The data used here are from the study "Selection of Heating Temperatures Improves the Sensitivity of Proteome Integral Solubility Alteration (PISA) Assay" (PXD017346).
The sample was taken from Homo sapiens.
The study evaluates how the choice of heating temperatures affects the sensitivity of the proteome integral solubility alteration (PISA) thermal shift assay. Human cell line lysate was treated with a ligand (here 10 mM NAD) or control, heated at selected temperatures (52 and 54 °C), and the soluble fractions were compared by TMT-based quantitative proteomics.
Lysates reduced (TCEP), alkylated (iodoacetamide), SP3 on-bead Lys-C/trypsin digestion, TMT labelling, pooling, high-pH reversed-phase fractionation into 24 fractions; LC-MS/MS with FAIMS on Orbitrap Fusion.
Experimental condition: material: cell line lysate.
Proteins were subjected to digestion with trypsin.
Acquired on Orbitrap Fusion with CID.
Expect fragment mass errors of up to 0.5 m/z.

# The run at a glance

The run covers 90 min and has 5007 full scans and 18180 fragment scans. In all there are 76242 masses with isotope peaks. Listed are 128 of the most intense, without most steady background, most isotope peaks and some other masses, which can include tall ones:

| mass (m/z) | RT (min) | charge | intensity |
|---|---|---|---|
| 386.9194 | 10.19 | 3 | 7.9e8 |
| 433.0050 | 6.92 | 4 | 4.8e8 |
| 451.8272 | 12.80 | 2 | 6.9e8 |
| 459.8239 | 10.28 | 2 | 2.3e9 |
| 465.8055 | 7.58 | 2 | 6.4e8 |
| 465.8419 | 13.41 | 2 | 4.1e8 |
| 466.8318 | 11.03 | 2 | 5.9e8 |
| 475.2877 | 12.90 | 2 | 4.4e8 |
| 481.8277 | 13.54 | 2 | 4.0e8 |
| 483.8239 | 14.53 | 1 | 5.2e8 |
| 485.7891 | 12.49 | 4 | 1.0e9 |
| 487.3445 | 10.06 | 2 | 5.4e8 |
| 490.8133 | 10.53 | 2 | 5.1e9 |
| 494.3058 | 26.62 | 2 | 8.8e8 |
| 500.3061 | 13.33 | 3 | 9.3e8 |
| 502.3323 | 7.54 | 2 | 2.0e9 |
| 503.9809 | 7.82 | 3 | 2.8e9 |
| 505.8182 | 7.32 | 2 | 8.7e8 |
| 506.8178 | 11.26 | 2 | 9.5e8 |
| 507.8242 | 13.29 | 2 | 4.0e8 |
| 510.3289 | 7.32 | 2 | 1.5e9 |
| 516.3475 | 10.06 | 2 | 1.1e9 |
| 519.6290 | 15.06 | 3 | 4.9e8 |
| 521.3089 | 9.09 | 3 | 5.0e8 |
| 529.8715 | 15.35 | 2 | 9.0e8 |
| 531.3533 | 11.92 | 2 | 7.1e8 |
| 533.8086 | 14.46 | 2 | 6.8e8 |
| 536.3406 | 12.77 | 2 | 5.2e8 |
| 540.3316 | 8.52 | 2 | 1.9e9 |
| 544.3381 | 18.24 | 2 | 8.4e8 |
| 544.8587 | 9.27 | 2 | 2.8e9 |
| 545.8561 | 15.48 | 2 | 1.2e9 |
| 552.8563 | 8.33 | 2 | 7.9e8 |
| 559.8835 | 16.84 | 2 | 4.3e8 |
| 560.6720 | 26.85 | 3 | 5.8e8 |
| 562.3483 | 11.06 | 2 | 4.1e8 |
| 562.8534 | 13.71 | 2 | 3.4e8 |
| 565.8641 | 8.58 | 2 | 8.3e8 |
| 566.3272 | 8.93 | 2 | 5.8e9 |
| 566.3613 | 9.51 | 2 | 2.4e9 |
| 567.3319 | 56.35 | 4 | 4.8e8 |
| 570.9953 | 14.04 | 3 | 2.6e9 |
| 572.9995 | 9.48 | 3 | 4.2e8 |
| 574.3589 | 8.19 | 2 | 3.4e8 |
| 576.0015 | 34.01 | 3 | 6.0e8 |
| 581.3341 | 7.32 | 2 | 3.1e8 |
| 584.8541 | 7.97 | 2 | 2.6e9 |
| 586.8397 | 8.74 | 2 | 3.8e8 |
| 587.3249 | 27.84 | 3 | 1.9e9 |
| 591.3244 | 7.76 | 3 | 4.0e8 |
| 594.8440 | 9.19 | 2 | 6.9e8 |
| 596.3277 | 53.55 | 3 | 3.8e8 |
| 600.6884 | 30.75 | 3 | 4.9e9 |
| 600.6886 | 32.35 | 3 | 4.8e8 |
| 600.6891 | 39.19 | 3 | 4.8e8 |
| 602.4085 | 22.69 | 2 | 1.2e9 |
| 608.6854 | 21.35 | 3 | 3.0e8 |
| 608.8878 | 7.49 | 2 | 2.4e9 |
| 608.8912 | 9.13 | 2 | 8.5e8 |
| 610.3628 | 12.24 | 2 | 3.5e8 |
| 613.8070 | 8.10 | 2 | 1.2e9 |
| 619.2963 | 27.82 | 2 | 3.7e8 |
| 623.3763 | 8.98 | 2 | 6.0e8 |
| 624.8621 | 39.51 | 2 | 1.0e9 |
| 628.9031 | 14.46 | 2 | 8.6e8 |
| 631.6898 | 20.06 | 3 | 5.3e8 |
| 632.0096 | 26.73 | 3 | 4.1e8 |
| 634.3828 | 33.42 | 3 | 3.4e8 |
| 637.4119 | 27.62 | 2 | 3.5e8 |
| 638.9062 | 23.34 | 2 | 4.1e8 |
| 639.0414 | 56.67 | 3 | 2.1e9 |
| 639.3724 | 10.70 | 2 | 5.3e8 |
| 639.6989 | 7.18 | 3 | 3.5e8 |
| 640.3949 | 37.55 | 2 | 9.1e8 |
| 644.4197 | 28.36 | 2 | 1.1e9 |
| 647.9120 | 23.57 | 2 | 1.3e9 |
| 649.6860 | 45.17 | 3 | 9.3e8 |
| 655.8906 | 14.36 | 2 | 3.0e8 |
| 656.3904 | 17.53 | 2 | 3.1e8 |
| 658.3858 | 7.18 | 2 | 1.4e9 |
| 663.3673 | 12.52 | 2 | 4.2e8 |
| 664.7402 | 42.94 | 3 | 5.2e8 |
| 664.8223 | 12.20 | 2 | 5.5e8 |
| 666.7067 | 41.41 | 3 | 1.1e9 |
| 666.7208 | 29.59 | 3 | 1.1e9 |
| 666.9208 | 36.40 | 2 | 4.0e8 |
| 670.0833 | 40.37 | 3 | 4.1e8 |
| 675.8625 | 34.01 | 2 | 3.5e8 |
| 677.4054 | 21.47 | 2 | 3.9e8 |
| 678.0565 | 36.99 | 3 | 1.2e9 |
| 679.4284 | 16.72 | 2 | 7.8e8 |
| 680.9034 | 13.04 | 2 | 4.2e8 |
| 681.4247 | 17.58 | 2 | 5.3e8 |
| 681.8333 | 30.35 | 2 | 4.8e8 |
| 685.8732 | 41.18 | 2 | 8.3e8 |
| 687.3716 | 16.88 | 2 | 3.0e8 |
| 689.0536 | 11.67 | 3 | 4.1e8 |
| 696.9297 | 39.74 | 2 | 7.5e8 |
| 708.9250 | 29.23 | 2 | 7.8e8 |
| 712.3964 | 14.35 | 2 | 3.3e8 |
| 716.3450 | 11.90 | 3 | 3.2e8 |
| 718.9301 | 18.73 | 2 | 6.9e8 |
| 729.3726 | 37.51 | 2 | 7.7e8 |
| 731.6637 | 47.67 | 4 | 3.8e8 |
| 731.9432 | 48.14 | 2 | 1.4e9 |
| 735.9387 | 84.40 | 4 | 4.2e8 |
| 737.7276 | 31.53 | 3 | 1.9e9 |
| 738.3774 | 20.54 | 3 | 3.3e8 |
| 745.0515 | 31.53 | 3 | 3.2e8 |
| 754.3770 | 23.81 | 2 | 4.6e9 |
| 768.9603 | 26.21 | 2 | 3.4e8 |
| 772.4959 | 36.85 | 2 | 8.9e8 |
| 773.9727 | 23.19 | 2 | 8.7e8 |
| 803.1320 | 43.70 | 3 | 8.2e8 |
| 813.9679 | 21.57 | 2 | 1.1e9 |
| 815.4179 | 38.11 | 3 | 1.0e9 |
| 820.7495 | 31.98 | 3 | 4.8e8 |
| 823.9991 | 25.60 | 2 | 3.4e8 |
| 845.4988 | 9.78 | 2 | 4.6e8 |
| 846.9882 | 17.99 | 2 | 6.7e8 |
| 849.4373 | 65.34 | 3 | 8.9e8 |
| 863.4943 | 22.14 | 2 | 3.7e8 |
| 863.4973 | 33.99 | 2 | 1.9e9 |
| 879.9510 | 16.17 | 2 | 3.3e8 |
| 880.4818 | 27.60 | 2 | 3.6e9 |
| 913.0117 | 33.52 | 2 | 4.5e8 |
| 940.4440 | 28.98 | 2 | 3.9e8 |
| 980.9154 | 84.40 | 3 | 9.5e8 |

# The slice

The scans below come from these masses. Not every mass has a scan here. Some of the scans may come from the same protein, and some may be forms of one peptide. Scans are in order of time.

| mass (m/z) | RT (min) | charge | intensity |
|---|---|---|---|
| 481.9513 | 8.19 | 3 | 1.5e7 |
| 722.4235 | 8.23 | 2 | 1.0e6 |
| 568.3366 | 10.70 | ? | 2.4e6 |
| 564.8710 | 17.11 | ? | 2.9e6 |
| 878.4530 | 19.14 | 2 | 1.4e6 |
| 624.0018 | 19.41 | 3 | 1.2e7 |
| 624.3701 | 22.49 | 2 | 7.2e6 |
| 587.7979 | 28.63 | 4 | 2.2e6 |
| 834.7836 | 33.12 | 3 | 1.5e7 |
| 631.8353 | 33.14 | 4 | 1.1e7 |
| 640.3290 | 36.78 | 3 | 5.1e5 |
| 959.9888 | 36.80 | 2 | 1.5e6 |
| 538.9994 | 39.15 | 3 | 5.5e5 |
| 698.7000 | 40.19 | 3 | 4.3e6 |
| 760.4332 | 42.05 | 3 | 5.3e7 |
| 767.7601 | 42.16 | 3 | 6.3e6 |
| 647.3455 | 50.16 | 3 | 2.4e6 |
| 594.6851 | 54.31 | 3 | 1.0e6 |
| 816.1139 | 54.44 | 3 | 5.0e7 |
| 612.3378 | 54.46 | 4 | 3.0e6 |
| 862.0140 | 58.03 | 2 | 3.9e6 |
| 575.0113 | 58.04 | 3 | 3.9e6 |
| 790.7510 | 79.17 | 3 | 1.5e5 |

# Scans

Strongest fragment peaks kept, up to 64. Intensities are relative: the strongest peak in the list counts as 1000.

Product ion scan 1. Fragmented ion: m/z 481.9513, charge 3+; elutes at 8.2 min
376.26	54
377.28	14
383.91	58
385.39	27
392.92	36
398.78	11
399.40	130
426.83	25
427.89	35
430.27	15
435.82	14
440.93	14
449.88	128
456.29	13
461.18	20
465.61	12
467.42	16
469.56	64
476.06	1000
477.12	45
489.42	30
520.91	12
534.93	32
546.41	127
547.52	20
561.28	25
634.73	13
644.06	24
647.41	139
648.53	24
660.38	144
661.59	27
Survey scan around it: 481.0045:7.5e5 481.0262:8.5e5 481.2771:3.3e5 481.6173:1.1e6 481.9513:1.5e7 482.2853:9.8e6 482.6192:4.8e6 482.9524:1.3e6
Assignments:
| m/z | ion |
|---|---|
| 376.26 | y1 |
| 489.42 | y2 |
| 546.41 | y3 |
| 647.41 | y4 |
| 392.92 | y5^2 |
| 561.28 | b3 |
| 660.38 | b4 |
| 399.40 | b5^2 |
| 449.88 | b6^2 |
| 534.93 | b8^2 |
| 476.06 | prec-H2O^3 |
| 377.28 | y1 isotope |
| 547.52 | y3 isotope |
| 648.53 | y4 isotope |
Best match: (tmt)-AEMVHTGLK(tmt)
Match confidence: 99%

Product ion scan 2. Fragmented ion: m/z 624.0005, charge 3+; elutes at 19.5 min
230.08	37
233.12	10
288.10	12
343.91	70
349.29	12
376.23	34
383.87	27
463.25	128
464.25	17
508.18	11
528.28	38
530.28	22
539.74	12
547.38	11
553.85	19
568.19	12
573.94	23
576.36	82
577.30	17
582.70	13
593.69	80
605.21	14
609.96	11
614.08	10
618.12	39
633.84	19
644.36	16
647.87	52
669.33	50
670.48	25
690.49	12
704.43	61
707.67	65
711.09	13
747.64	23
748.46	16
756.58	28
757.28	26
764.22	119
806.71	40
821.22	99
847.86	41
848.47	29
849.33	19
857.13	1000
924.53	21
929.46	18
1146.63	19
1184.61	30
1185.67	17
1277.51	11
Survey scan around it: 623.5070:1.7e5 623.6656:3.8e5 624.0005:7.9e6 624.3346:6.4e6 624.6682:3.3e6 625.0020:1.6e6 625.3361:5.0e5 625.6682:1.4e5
Assignments:
| m/z | ion |
|---|---|
| 376.23 | y1 |
| 463.25 | y2 |
| 576.36 | y3 |
| 924.53 | y6 |
| 1184.61 | y8 |
| 530.28 | b2 |
| 343.91 | b3^2 |
| 647.87 | b8^2 |
| 704.43 | b9^2 |
| 669.33 | b3-NH3 |
| 764.22 | y10^2 or y5 |
| 618.12 | prec-H2O^3 |
| 464.25 | y2 isotope |
| 577.30 | y3 isotope |
| 670.48 | b3-NH3 isotope |
| 1185.67 | y8 isotope |
Best match: (tmt)-NWRPYC(cam)GMLSK(tmt)
Match confidence: 99%

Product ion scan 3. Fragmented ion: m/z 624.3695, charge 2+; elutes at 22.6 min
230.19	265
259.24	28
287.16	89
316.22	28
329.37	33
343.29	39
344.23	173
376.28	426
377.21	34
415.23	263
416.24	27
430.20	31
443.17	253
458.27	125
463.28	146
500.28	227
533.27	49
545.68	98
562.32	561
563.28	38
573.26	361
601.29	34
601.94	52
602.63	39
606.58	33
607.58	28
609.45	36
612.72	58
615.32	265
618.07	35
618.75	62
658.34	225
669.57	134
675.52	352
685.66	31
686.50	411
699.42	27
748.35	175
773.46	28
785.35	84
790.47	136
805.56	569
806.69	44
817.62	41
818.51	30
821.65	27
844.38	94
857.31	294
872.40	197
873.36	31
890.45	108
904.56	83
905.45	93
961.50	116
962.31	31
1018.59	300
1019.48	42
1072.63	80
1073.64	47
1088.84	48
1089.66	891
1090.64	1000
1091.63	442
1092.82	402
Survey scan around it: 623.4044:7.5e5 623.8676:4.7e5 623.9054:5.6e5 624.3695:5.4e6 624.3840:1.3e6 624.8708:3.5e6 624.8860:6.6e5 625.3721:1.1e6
Assignments:
| m/z | ion |
|---|---|
| 376.28 | y1 |
| 562.32 | y2 |
| 748.35 | y3 |
| 805.56 | y4 |
| 904.56 | y5 |
| 961.50 | y6 |
| 287.16 | b1 |
| 344.23 | b2 |
| 443.17 | b3 |
| 500.28 | b4 |
| 686.50 | b5 |
| 872.40 | b6 |
| 259.24 | a1 |
| 316.22 | a2 |
| 415.23 | a3 |
| 658.34 | a5 |
| 615.32 | prec-H2O^2 |
| 377.21 | y1 isotope |
| 563.28 | y2 isotope |
| 806.69 | y4 isotope |
| 873.36 | b6 isotope |
| 962.31 | y6 isotope |
Best match: (tmt)-GGVGWWK(tmt)
Match confidence: 99%

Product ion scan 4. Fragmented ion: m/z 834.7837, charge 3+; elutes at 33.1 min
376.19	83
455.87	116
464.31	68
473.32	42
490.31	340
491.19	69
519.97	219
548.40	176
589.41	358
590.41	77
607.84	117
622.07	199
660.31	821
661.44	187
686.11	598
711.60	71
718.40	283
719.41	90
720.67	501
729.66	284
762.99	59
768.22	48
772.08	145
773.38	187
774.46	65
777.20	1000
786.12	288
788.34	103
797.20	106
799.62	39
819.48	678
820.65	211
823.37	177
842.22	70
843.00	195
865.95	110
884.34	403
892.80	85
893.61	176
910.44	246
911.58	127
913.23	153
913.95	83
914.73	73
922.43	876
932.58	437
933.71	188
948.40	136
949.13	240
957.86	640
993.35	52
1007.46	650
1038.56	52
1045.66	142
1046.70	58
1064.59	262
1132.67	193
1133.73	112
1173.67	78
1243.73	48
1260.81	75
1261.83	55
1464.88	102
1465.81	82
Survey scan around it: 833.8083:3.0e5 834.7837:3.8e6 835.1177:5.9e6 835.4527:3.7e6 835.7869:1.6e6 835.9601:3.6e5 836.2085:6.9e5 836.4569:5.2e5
Assignments:
| m/z | ion |
|---|---|
| 376.19 | y1 |
| 490.31 | y2 |
| 589.41 | y3 |
| 718.40 | y4 |
| 819.48 | y5 |
| 932.58 | y6 |
| 1045.66 | y7 |
| 1132.67 | y8 |
| 1260.81 | y9 |
| 1464.88 | y11 |
| 797.20 | y12^2 |
| 865.95 | y13^2 |
| 922.43 | y14^2 |
| 660.31 | b6 |
| 773.38 | b7 |
| 910.44 | b8 |
| 455.87 | b8^2 |
| 1038.56 | b9 |
| 519.97 | b9^2 |
| 548.40 | b10^2 |
| 622.07 | b11^2 |
| 686.11 | b12^2 |
| 786.12 | b14^2 |
| 892.80 | b16^2 |
| 957.86 | b17^2 |
| 1007.46 | b18^2 |
| 473.32 | y2-NH3 |
| 1243.73 | y9-NH3 |
| 913.23 | y14-H2O^2 |
| 948.40 | b17-H2O^2 |
| 729.66 | b13^2 or y19^3 |
| 491.19 | y2 isotope |
| 590.41 | y3 isotope |
| 661.44 | b6 isotope |
| 719.41 | y4 isotope |
| 774.46 | b7 isotope |
| 820.65 | y5 isotope |
| 911.58 | b8 isotope |
| 933.71 | y6 isotope |
| 1046.70 | y7 isotope |
| 1133.73 | y8 isotope |
| 1261.83 | y9 isotope |
| 1465.81 | y11 isotope |
Best match: (tmt)-SGGGGDIHQGFQSLLTEVNK(tmt)
Match confidence: 99%

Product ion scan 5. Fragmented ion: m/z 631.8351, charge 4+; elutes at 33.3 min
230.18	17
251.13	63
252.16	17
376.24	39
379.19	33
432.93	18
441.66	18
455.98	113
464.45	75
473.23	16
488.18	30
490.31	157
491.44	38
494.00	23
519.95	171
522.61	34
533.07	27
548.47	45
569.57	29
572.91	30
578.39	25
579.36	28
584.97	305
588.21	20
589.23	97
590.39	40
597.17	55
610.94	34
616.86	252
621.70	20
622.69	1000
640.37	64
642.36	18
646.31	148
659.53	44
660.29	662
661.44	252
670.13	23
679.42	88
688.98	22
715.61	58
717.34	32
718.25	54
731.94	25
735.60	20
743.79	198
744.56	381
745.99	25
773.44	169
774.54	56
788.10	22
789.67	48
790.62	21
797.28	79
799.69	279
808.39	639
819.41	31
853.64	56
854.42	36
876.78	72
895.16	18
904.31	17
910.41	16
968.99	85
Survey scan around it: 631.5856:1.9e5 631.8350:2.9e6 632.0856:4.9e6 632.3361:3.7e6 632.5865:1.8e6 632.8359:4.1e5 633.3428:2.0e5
Assignments: -
Best match: unassigned

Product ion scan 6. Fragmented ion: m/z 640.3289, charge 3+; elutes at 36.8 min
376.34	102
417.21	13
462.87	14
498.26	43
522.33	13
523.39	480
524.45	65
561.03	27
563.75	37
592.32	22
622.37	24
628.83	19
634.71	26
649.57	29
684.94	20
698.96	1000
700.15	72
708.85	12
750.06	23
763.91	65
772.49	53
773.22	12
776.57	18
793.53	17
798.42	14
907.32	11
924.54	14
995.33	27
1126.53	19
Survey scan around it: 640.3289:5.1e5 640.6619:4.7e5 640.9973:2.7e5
Assignments:
| m/z | ion |
|---|---|
| 376.34 | y1 |
| 523.39 | y2 |
| 622.37 | y3 |
| 793.53 | y5 |
| 1126.53 | b7 |
| 563.75 | b7^2 |
| 592.32 | b8^2 |
| 649.57 | b9^2 |
| 698.96 | b10^2 |
| 772.49 | b11^2 |
| 524.45 | y2 isotope |
Best match: (tmt)-WNAC(cam)YAMGNVFK(tmt)
Match confidence: 99%

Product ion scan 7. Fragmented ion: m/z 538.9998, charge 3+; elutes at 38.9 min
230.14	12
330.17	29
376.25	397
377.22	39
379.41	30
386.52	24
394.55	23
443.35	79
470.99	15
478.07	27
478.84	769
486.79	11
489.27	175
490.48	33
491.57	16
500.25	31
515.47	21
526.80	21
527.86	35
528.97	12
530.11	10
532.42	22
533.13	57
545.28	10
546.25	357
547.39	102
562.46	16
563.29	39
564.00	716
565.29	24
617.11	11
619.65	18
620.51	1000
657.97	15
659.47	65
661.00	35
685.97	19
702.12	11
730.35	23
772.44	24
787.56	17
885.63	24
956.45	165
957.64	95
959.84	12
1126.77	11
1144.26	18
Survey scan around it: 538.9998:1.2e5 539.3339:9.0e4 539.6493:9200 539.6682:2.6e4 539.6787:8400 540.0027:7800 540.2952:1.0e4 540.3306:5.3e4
Assignments:
| m/z | ion |
|---|---|
| 376.25 | y1 |
| 489.27 | y2 |
| 546.25 | y3 |
| 730.35 | y5 |
| 772.44 | b5 |
| 885.63 | b6 |
| 443.35 | b6^2 |
| 956.45 | b7 |
| 564.00 | b9^2 |
| 620.51 | b10^2 |
| 478.84 | y7^2 or b7^2 |
| 533.13 | prec-H2O^3 |
| 377.22 | y1 isotope |
| 547.39 | y3 isotope |
| 957.64 | b7 isotope |
Best match: (tmt)-AEDNLLALGLK(tmt)
Match confidence: 99%

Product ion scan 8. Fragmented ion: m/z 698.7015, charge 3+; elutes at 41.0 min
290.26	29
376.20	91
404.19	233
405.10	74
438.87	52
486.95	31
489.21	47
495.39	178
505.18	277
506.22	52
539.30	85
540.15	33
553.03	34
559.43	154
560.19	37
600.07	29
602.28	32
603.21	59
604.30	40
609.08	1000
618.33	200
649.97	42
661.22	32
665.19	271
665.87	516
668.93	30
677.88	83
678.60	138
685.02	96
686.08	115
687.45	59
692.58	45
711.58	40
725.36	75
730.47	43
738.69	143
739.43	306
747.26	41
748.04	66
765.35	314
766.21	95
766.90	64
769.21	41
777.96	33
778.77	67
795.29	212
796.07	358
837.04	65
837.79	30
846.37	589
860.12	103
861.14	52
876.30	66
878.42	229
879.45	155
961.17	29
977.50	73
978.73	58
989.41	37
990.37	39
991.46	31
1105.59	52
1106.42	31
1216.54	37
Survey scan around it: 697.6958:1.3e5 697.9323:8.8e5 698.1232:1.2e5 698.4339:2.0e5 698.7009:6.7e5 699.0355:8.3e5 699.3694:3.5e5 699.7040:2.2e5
Assignments:
| m/z | ion |
|---|---|
| 290.26 | y2 |
| 404.19 | y3 |
| 505.18 | y4 |
| 618.33 | y5 |
| 765.35 | y6 |
| 878.42 | y7 |
| 977.50 | y8 |
| 489.21 | y8^2 |
| 1105.59 | y9 |
| 876.30 | b6 |
| 989.41 | b7 |
| 495.39 | b7^2 |
| 559.43 | b8^2 |
| 1216.54 | b9 |
| 609.08 | b9^2 |
| 738.69 | b11^2 |
| 795.29 | b12^2 |
| 846.37 | b13^2 |
| 405.10 | y3 isotope |
| 506.22 | y4 isotope |
| 766.21 | y6 isotope |
| 879.45 | y7 isotope |
| 1106.42 | y9 isotope |
Best match: (tmt)-MSADNQLQVIFITNDR
Match confidence: 99%

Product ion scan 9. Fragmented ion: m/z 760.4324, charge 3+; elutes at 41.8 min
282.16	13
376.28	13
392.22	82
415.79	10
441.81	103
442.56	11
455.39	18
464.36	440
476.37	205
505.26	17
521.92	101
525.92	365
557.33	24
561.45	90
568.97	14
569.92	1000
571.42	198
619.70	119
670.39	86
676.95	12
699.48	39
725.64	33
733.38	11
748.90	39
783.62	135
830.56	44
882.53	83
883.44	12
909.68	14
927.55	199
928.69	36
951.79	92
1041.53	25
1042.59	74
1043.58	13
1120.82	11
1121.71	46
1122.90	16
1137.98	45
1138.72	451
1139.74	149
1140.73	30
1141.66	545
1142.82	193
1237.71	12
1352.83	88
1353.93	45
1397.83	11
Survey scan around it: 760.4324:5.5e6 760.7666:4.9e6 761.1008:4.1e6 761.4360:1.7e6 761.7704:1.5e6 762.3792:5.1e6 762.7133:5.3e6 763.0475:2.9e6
Assignments:
| m/z | ion |
|---|---|
| 376.28 | y1 |
| 927.55 | y6 |
| 464.36 | y6^2 |
| 1041.53 | y7 |
| 1138.72 | y8 |
| 569.92 | y8^2 |
| 1237.71 | y9 |
| 1397.83 | y10 |
| 699.48 | y10^2 |
| 748.90 | y11^2 |
| 557.33 | b3 |
| 670.39 | b4 |
| 783.62 | b5 |
| 392.22 | b5^2 |
| 882.53 | b6 |
| 441.81 | b6^2 |
| 1042.59 | b7 |
| 1141.66 | b8 |
| 571.42 | b8^2 |
| 1352.83 | b10 |
| 725.64 | b11^2 |
| 1121.71 | y8-NH3 |
| 619.70 | y9^2 or b9^2 |
| 883.44 | b6 isotope |
| 928.69 | y6 isotope |
| 1043.58 | b7 isotope |
| 1122.90 | y8-NH3 isotope |
| 1139.74 | y8 isotope |
| 1142.82 | b8 isotope |
| 1353.93 | b10 isotope |
Best match: (tmt)-NNVLIVC(cam)VPNPPIDEK(tmt)
Match confidence: 99%

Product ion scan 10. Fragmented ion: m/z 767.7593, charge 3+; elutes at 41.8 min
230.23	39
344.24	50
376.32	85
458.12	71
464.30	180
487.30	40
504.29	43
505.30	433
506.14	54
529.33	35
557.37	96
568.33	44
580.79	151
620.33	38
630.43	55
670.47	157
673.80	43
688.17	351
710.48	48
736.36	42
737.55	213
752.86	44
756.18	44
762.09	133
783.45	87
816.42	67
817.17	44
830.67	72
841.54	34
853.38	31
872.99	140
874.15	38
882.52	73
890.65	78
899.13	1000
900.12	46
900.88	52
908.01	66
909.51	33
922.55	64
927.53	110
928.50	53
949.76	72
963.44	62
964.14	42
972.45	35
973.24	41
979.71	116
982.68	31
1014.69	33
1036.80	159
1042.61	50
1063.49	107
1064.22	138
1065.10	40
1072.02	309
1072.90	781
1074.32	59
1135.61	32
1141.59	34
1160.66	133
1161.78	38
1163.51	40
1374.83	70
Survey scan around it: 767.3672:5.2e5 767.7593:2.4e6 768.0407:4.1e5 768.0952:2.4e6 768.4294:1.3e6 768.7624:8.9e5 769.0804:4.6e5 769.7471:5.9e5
Assignments: -
Best match: unknown

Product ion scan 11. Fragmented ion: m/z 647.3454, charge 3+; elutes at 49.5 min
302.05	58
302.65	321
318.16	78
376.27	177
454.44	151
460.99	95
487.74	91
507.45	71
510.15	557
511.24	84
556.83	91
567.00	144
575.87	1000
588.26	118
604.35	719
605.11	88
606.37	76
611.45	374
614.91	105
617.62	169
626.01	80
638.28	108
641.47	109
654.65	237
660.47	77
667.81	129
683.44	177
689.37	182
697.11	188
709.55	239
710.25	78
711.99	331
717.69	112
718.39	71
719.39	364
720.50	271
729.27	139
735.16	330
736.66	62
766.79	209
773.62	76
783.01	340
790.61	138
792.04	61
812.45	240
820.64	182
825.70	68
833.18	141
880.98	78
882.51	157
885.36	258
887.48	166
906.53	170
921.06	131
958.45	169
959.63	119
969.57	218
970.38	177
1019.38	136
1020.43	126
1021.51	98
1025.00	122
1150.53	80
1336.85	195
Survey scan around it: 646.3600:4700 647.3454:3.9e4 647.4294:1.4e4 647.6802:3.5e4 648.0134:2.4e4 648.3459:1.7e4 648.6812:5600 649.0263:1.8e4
Assignments:
| m/z | ion |
|---|---|
| 376.27 | y1 |
| 507.45 | y2 |
| 719.39 | y4 |
| 906.53 | b6 |
| 510.15 | b7^2 |
| 1150.53 | b8 |
| 575.87 | b8^2 |
| 611.45 | b9^2 |
| 783.01 | b12^2 |
| 718.39 | b4-NH3 |
| 567.00 | b8-H2O^2 |
| 302.65 | y3^2 or b3^2 |
| 604.35 | y3 or b3 |
| 641.47 | prec-H2O^3 |
Best match: (tmt)-FINMNGLMADPMK(tmt)
Match confidence: 99%

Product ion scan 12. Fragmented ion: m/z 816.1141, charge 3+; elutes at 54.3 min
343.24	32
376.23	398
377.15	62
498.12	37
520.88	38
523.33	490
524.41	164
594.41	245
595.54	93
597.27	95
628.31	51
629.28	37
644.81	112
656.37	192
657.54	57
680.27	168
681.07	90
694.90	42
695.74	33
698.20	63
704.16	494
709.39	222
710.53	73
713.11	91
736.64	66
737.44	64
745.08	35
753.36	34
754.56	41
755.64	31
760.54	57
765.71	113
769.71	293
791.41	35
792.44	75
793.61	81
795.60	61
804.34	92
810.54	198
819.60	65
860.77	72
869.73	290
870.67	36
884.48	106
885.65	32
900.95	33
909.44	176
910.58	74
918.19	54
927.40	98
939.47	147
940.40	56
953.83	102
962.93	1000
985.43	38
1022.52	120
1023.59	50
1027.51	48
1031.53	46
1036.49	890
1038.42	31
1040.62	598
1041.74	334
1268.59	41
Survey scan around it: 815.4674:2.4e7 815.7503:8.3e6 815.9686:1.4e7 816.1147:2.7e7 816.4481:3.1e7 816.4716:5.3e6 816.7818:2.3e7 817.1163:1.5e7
Assignments:
| m/z | ion |
|---|---|
| 376.23 | y1 |
| 523.33 | y2 |
| 594.41 | y3 |
| 709.39 | y4 |
| 909.44 | y6 |
| 704.16 | y11^2 |
| 754.56 | y12^2 |
| 343.24 | b1 |
| 656.37 | b4 |
| 753.36 | b5 |
| 939.47 | b6 |
| 1040.62 | b7 |
| 713.11 | b11^2 |
| 769.71 | b12^2 |
| 869.73 | b14^2 |
| 927.40 | b15^2 |
| 962.93 | b16^2 |
| 1036.49 | b17^2 |
| 792.44 | y5-H2O |
| 694.90 | y11-H2O^2 |
| 1022.52 | y7 or b7-H2O |
| 377.15 | y1 isotope |
| 524.41 | y2 isotope |
| 595.54 | y3 isotope |
| 657.54 | b4 isotope |
| 710.53 | y4 isotope |
| 910.58 | y6 isotope |
| 940.40 | b6 isotope |
| 1041.74 | b7 isotope |
Best match: (tmt)-LSPEPWTPETGLVTDAFK(tmt)
Match confidence: 99%

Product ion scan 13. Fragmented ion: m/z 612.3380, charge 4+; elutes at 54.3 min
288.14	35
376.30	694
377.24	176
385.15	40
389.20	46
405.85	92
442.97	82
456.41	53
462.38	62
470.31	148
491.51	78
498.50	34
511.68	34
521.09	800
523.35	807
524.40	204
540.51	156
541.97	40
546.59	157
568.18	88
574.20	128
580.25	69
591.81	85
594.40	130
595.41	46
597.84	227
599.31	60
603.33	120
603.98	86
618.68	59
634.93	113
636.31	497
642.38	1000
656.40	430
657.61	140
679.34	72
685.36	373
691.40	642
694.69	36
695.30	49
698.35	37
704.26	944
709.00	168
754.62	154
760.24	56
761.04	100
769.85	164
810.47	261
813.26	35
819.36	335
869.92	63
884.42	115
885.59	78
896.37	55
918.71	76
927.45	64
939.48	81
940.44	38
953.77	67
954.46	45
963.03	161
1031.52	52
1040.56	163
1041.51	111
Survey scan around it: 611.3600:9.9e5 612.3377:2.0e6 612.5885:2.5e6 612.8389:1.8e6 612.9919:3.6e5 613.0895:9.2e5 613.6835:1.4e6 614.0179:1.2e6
The same neutral mass as scan 12, at another charge and at about the same time. The peaks in common include scan 12's b4, b6, b7, b12^2, y1, y2, y3 and y12^2.
Assignments:
| m/z | ion |
|---|---|
| 376.30 | y1 |
| 523.35 | y2 |
| 594.40 | y3 |
| 810.47 | y5 |
| 405.85 | y5^2 |
| 540.51 | y8^2 |
| 754.62 | y12^2 |
| 656.40 | b4 |
| 939.48 | b6 |
| 470.31 | b6^2 |
| 1040.56 | b7 |
| 769.85 | b12^2 |
| 819.36 | b13^2 |
| 691.40 | y4-H2O |
| 377.24 | y1 isotope |
| 524.40 | y2 isotope |
| 595.41 | y3 isotope |
| 940.44 | b6 isotope |
| 1041.51 | b7 isotope |
Best match: (tmt)-LSPEPWTPETGLVTDAFK(tmt)
Match confidence: 99%

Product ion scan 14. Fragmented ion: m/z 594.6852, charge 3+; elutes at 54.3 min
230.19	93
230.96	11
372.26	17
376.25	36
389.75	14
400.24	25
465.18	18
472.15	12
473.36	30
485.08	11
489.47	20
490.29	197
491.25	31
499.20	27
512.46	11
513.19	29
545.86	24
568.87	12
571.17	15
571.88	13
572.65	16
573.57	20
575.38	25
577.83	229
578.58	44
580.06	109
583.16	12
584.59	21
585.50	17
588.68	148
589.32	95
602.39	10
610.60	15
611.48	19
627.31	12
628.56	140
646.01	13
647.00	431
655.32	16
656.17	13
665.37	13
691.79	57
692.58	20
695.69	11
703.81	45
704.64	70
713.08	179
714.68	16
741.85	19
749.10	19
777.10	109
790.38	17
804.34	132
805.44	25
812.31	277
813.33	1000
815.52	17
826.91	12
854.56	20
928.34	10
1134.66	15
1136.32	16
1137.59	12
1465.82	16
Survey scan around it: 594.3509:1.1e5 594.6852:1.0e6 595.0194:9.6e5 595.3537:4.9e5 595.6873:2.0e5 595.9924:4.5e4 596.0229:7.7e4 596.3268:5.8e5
Assignments:
| m/z | ion |
|---|---|
| 376.25 | y1 |
| 490.29 | y2 |
| 577.83 | y8^2 |
| 691.79 | y10^2 |
| 400.24 | b2 |
| 499.20 | b3 |
| 628.56 | b4 |
| 854.56 | b6 |
| 647.00 | b10^2 |
| 703.81 | b11^2 |
| 473.36 | y2-NH3 |
| 588.68 | prec-H2O^3 |
| 491.25 | y2 isotope |
Best match: (tmt)-GIVELLLTSDNK(tmt) and a sodium ion in place of a proton (+21.982 Da), position not fixed by the fragments
Match confidence: 90%

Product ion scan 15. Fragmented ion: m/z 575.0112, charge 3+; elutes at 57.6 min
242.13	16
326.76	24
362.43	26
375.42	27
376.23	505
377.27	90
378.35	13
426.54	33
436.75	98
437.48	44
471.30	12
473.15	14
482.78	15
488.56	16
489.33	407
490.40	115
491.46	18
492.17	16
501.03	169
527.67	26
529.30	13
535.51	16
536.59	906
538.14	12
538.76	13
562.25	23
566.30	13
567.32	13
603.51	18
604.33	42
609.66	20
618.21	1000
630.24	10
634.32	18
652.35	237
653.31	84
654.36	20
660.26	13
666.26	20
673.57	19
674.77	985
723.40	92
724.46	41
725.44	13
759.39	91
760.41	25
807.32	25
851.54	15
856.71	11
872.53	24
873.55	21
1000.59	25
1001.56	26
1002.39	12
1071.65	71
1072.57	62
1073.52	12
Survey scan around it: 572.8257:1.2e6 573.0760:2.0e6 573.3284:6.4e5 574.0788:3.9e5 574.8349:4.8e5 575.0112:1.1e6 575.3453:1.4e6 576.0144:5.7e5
Assignments:
| m/z | ion |
|---|---|
| 376.23 | y1 |
| 489.33 | y2 |
| 652.35 | y3 |
| 326.76 | y3^2 |
| 723.40 | y4 |
| 362.43 | y4^2 |
| 759.39 | b4 |
| 872.53 | b5 |
| 436.75 | b5^2 |
| 1000.59 | b6 |
| 501.03 | b6^2 |
| 1071.65 | b7 |
| 536.59 | b7^2 |
| 618.21 | b8^2 |
| 674.77 | b9^2 |
| 377.27 | y1 isotope |
| 490.40 | y2 isotope |
| 653.31 | y3 isotope |
| 724.46 | y4 isotope |
| 760.41 | b4 isotope |
Best match: (tmt)-IWTELQAYIK(tmt)
Match confidence: 99%

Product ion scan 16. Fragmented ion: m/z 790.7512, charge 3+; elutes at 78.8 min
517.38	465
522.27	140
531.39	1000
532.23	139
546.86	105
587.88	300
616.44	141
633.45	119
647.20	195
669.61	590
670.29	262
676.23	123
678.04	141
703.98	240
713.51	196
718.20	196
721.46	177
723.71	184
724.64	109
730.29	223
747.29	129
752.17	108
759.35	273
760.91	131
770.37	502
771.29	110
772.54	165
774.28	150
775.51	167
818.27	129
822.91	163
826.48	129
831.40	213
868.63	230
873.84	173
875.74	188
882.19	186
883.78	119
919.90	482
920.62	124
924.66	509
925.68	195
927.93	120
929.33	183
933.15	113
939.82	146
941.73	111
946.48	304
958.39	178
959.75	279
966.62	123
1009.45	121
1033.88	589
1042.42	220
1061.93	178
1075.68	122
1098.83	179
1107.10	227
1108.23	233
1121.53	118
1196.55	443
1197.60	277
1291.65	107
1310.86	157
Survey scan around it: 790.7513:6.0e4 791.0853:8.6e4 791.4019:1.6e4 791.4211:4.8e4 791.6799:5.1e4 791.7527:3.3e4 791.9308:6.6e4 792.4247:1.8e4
Assignments:
| m/z | ion |
|---|---|
| 647.20 | y5 |
| 718.20 | y6 |
| 831.40 | y7 |
| 946.48 | y8 |
| 517.38 | y9^2 |
| 1196.55 | y10 |
| 883.78 | y15^2 |
| 924.66 | b6 |
| 531.39 | b7^2 |
| 587.88 | b8^2 |
| 669.61 | b9^2 |
| 770.37 | b11^2 |
| 919.90 | b14^2 |
| 1098.83 | b17^2 |
| 925.68 | b6 isotope |
| 1197.60 | y10 isotope |
Best match: (tmt)-VLYFGDHLYSDLADLMLR
Match confidence: 99%

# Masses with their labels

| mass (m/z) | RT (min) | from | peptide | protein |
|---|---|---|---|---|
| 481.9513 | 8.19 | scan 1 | (tmt)-AEMVHTGLK(tmt) | CAP1 |
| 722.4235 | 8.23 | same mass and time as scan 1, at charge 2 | (tmt)-AEMVHTGLK(tmt) | CAP1 |
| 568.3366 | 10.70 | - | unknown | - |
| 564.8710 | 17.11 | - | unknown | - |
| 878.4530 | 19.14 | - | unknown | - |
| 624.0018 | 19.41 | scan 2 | (tmt)-NWRPYC(cam)GMLSK(tmt) | DIS3 |
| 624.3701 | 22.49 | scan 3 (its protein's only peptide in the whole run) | (tmt)-GGVGWWK(tmt) | ERLEC1 (rests on one peptide) |
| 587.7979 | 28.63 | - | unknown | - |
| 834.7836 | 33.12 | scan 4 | (tmt)-SGGGGDIHQGFQSLLTEVNK(tmt) | SERPINB6 |
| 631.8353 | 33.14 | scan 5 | unknown | - |
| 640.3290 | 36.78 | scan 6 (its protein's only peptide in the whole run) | (tmt)-WNAC(cam)YAMGNVFK(tmt) | HEATR6 (rests on one peptide) |
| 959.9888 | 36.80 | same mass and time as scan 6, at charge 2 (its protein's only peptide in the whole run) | (tmt)-WNAC(cam)YAMGNVFK(tmt) | HEATR6 (rests on one peptide) |
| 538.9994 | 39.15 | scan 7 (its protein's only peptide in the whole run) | (tmt)-AEDNLLALGLK(tmt) | GON4L (or a close relative) (rests on one peptide) |
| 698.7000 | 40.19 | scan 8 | (tmt)-MSADNQLQVIFITNDR | DIS3 |
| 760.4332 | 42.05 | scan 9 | (tmt)-NNVLIVC(cam)VPNPPIDEK(tmt) | NUP50 |
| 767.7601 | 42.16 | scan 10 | unknown | - |
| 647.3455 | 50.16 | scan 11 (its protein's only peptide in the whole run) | (tmt)-FINMNGLMADPMK(tmt) | NCOR2 (rests on one peptide) |
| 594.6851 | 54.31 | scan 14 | (tmt)-GIVELLLTSDNK(tmt) + a sodium ion in place of a proton (+21.982 Da) (site open) | GLB1L2 |
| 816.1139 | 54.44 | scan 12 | (tmt)-LSPEPWTPETGLVTDAFK(tmt) | ACSL4 (or a close relative) |
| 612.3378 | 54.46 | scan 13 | (tmt)-LSPEPWTPETGLVTDAFK(tmt) | ACSL4 (or a close relative) |
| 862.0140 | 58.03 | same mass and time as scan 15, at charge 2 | (tmt)-IWTELQAYIK(tmt) | CAP1 |
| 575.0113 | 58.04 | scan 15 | (tmt)-IWTELQAYIK(tmt) | CAP1 |
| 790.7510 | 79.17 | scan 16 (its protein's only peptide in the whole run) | (tmt)-VLYFGDHLYSDLADLMLR | NT5DC2 (rests on one peptide) |

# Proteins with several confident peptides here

- Scans 1 and 15: 2 peptides of Adenylyl cyclase-associated protein 1 (CAP1, Q01518). These scans cover residues 73-81 and 189-198 of its 475 residues.
- Scans 2 and 8: 2 peptides of Exosome complex exonuclease RRP44 (DIS3, Q9Y2L1). These scans cover residues 163-178 and 352-362 of its 958 residues.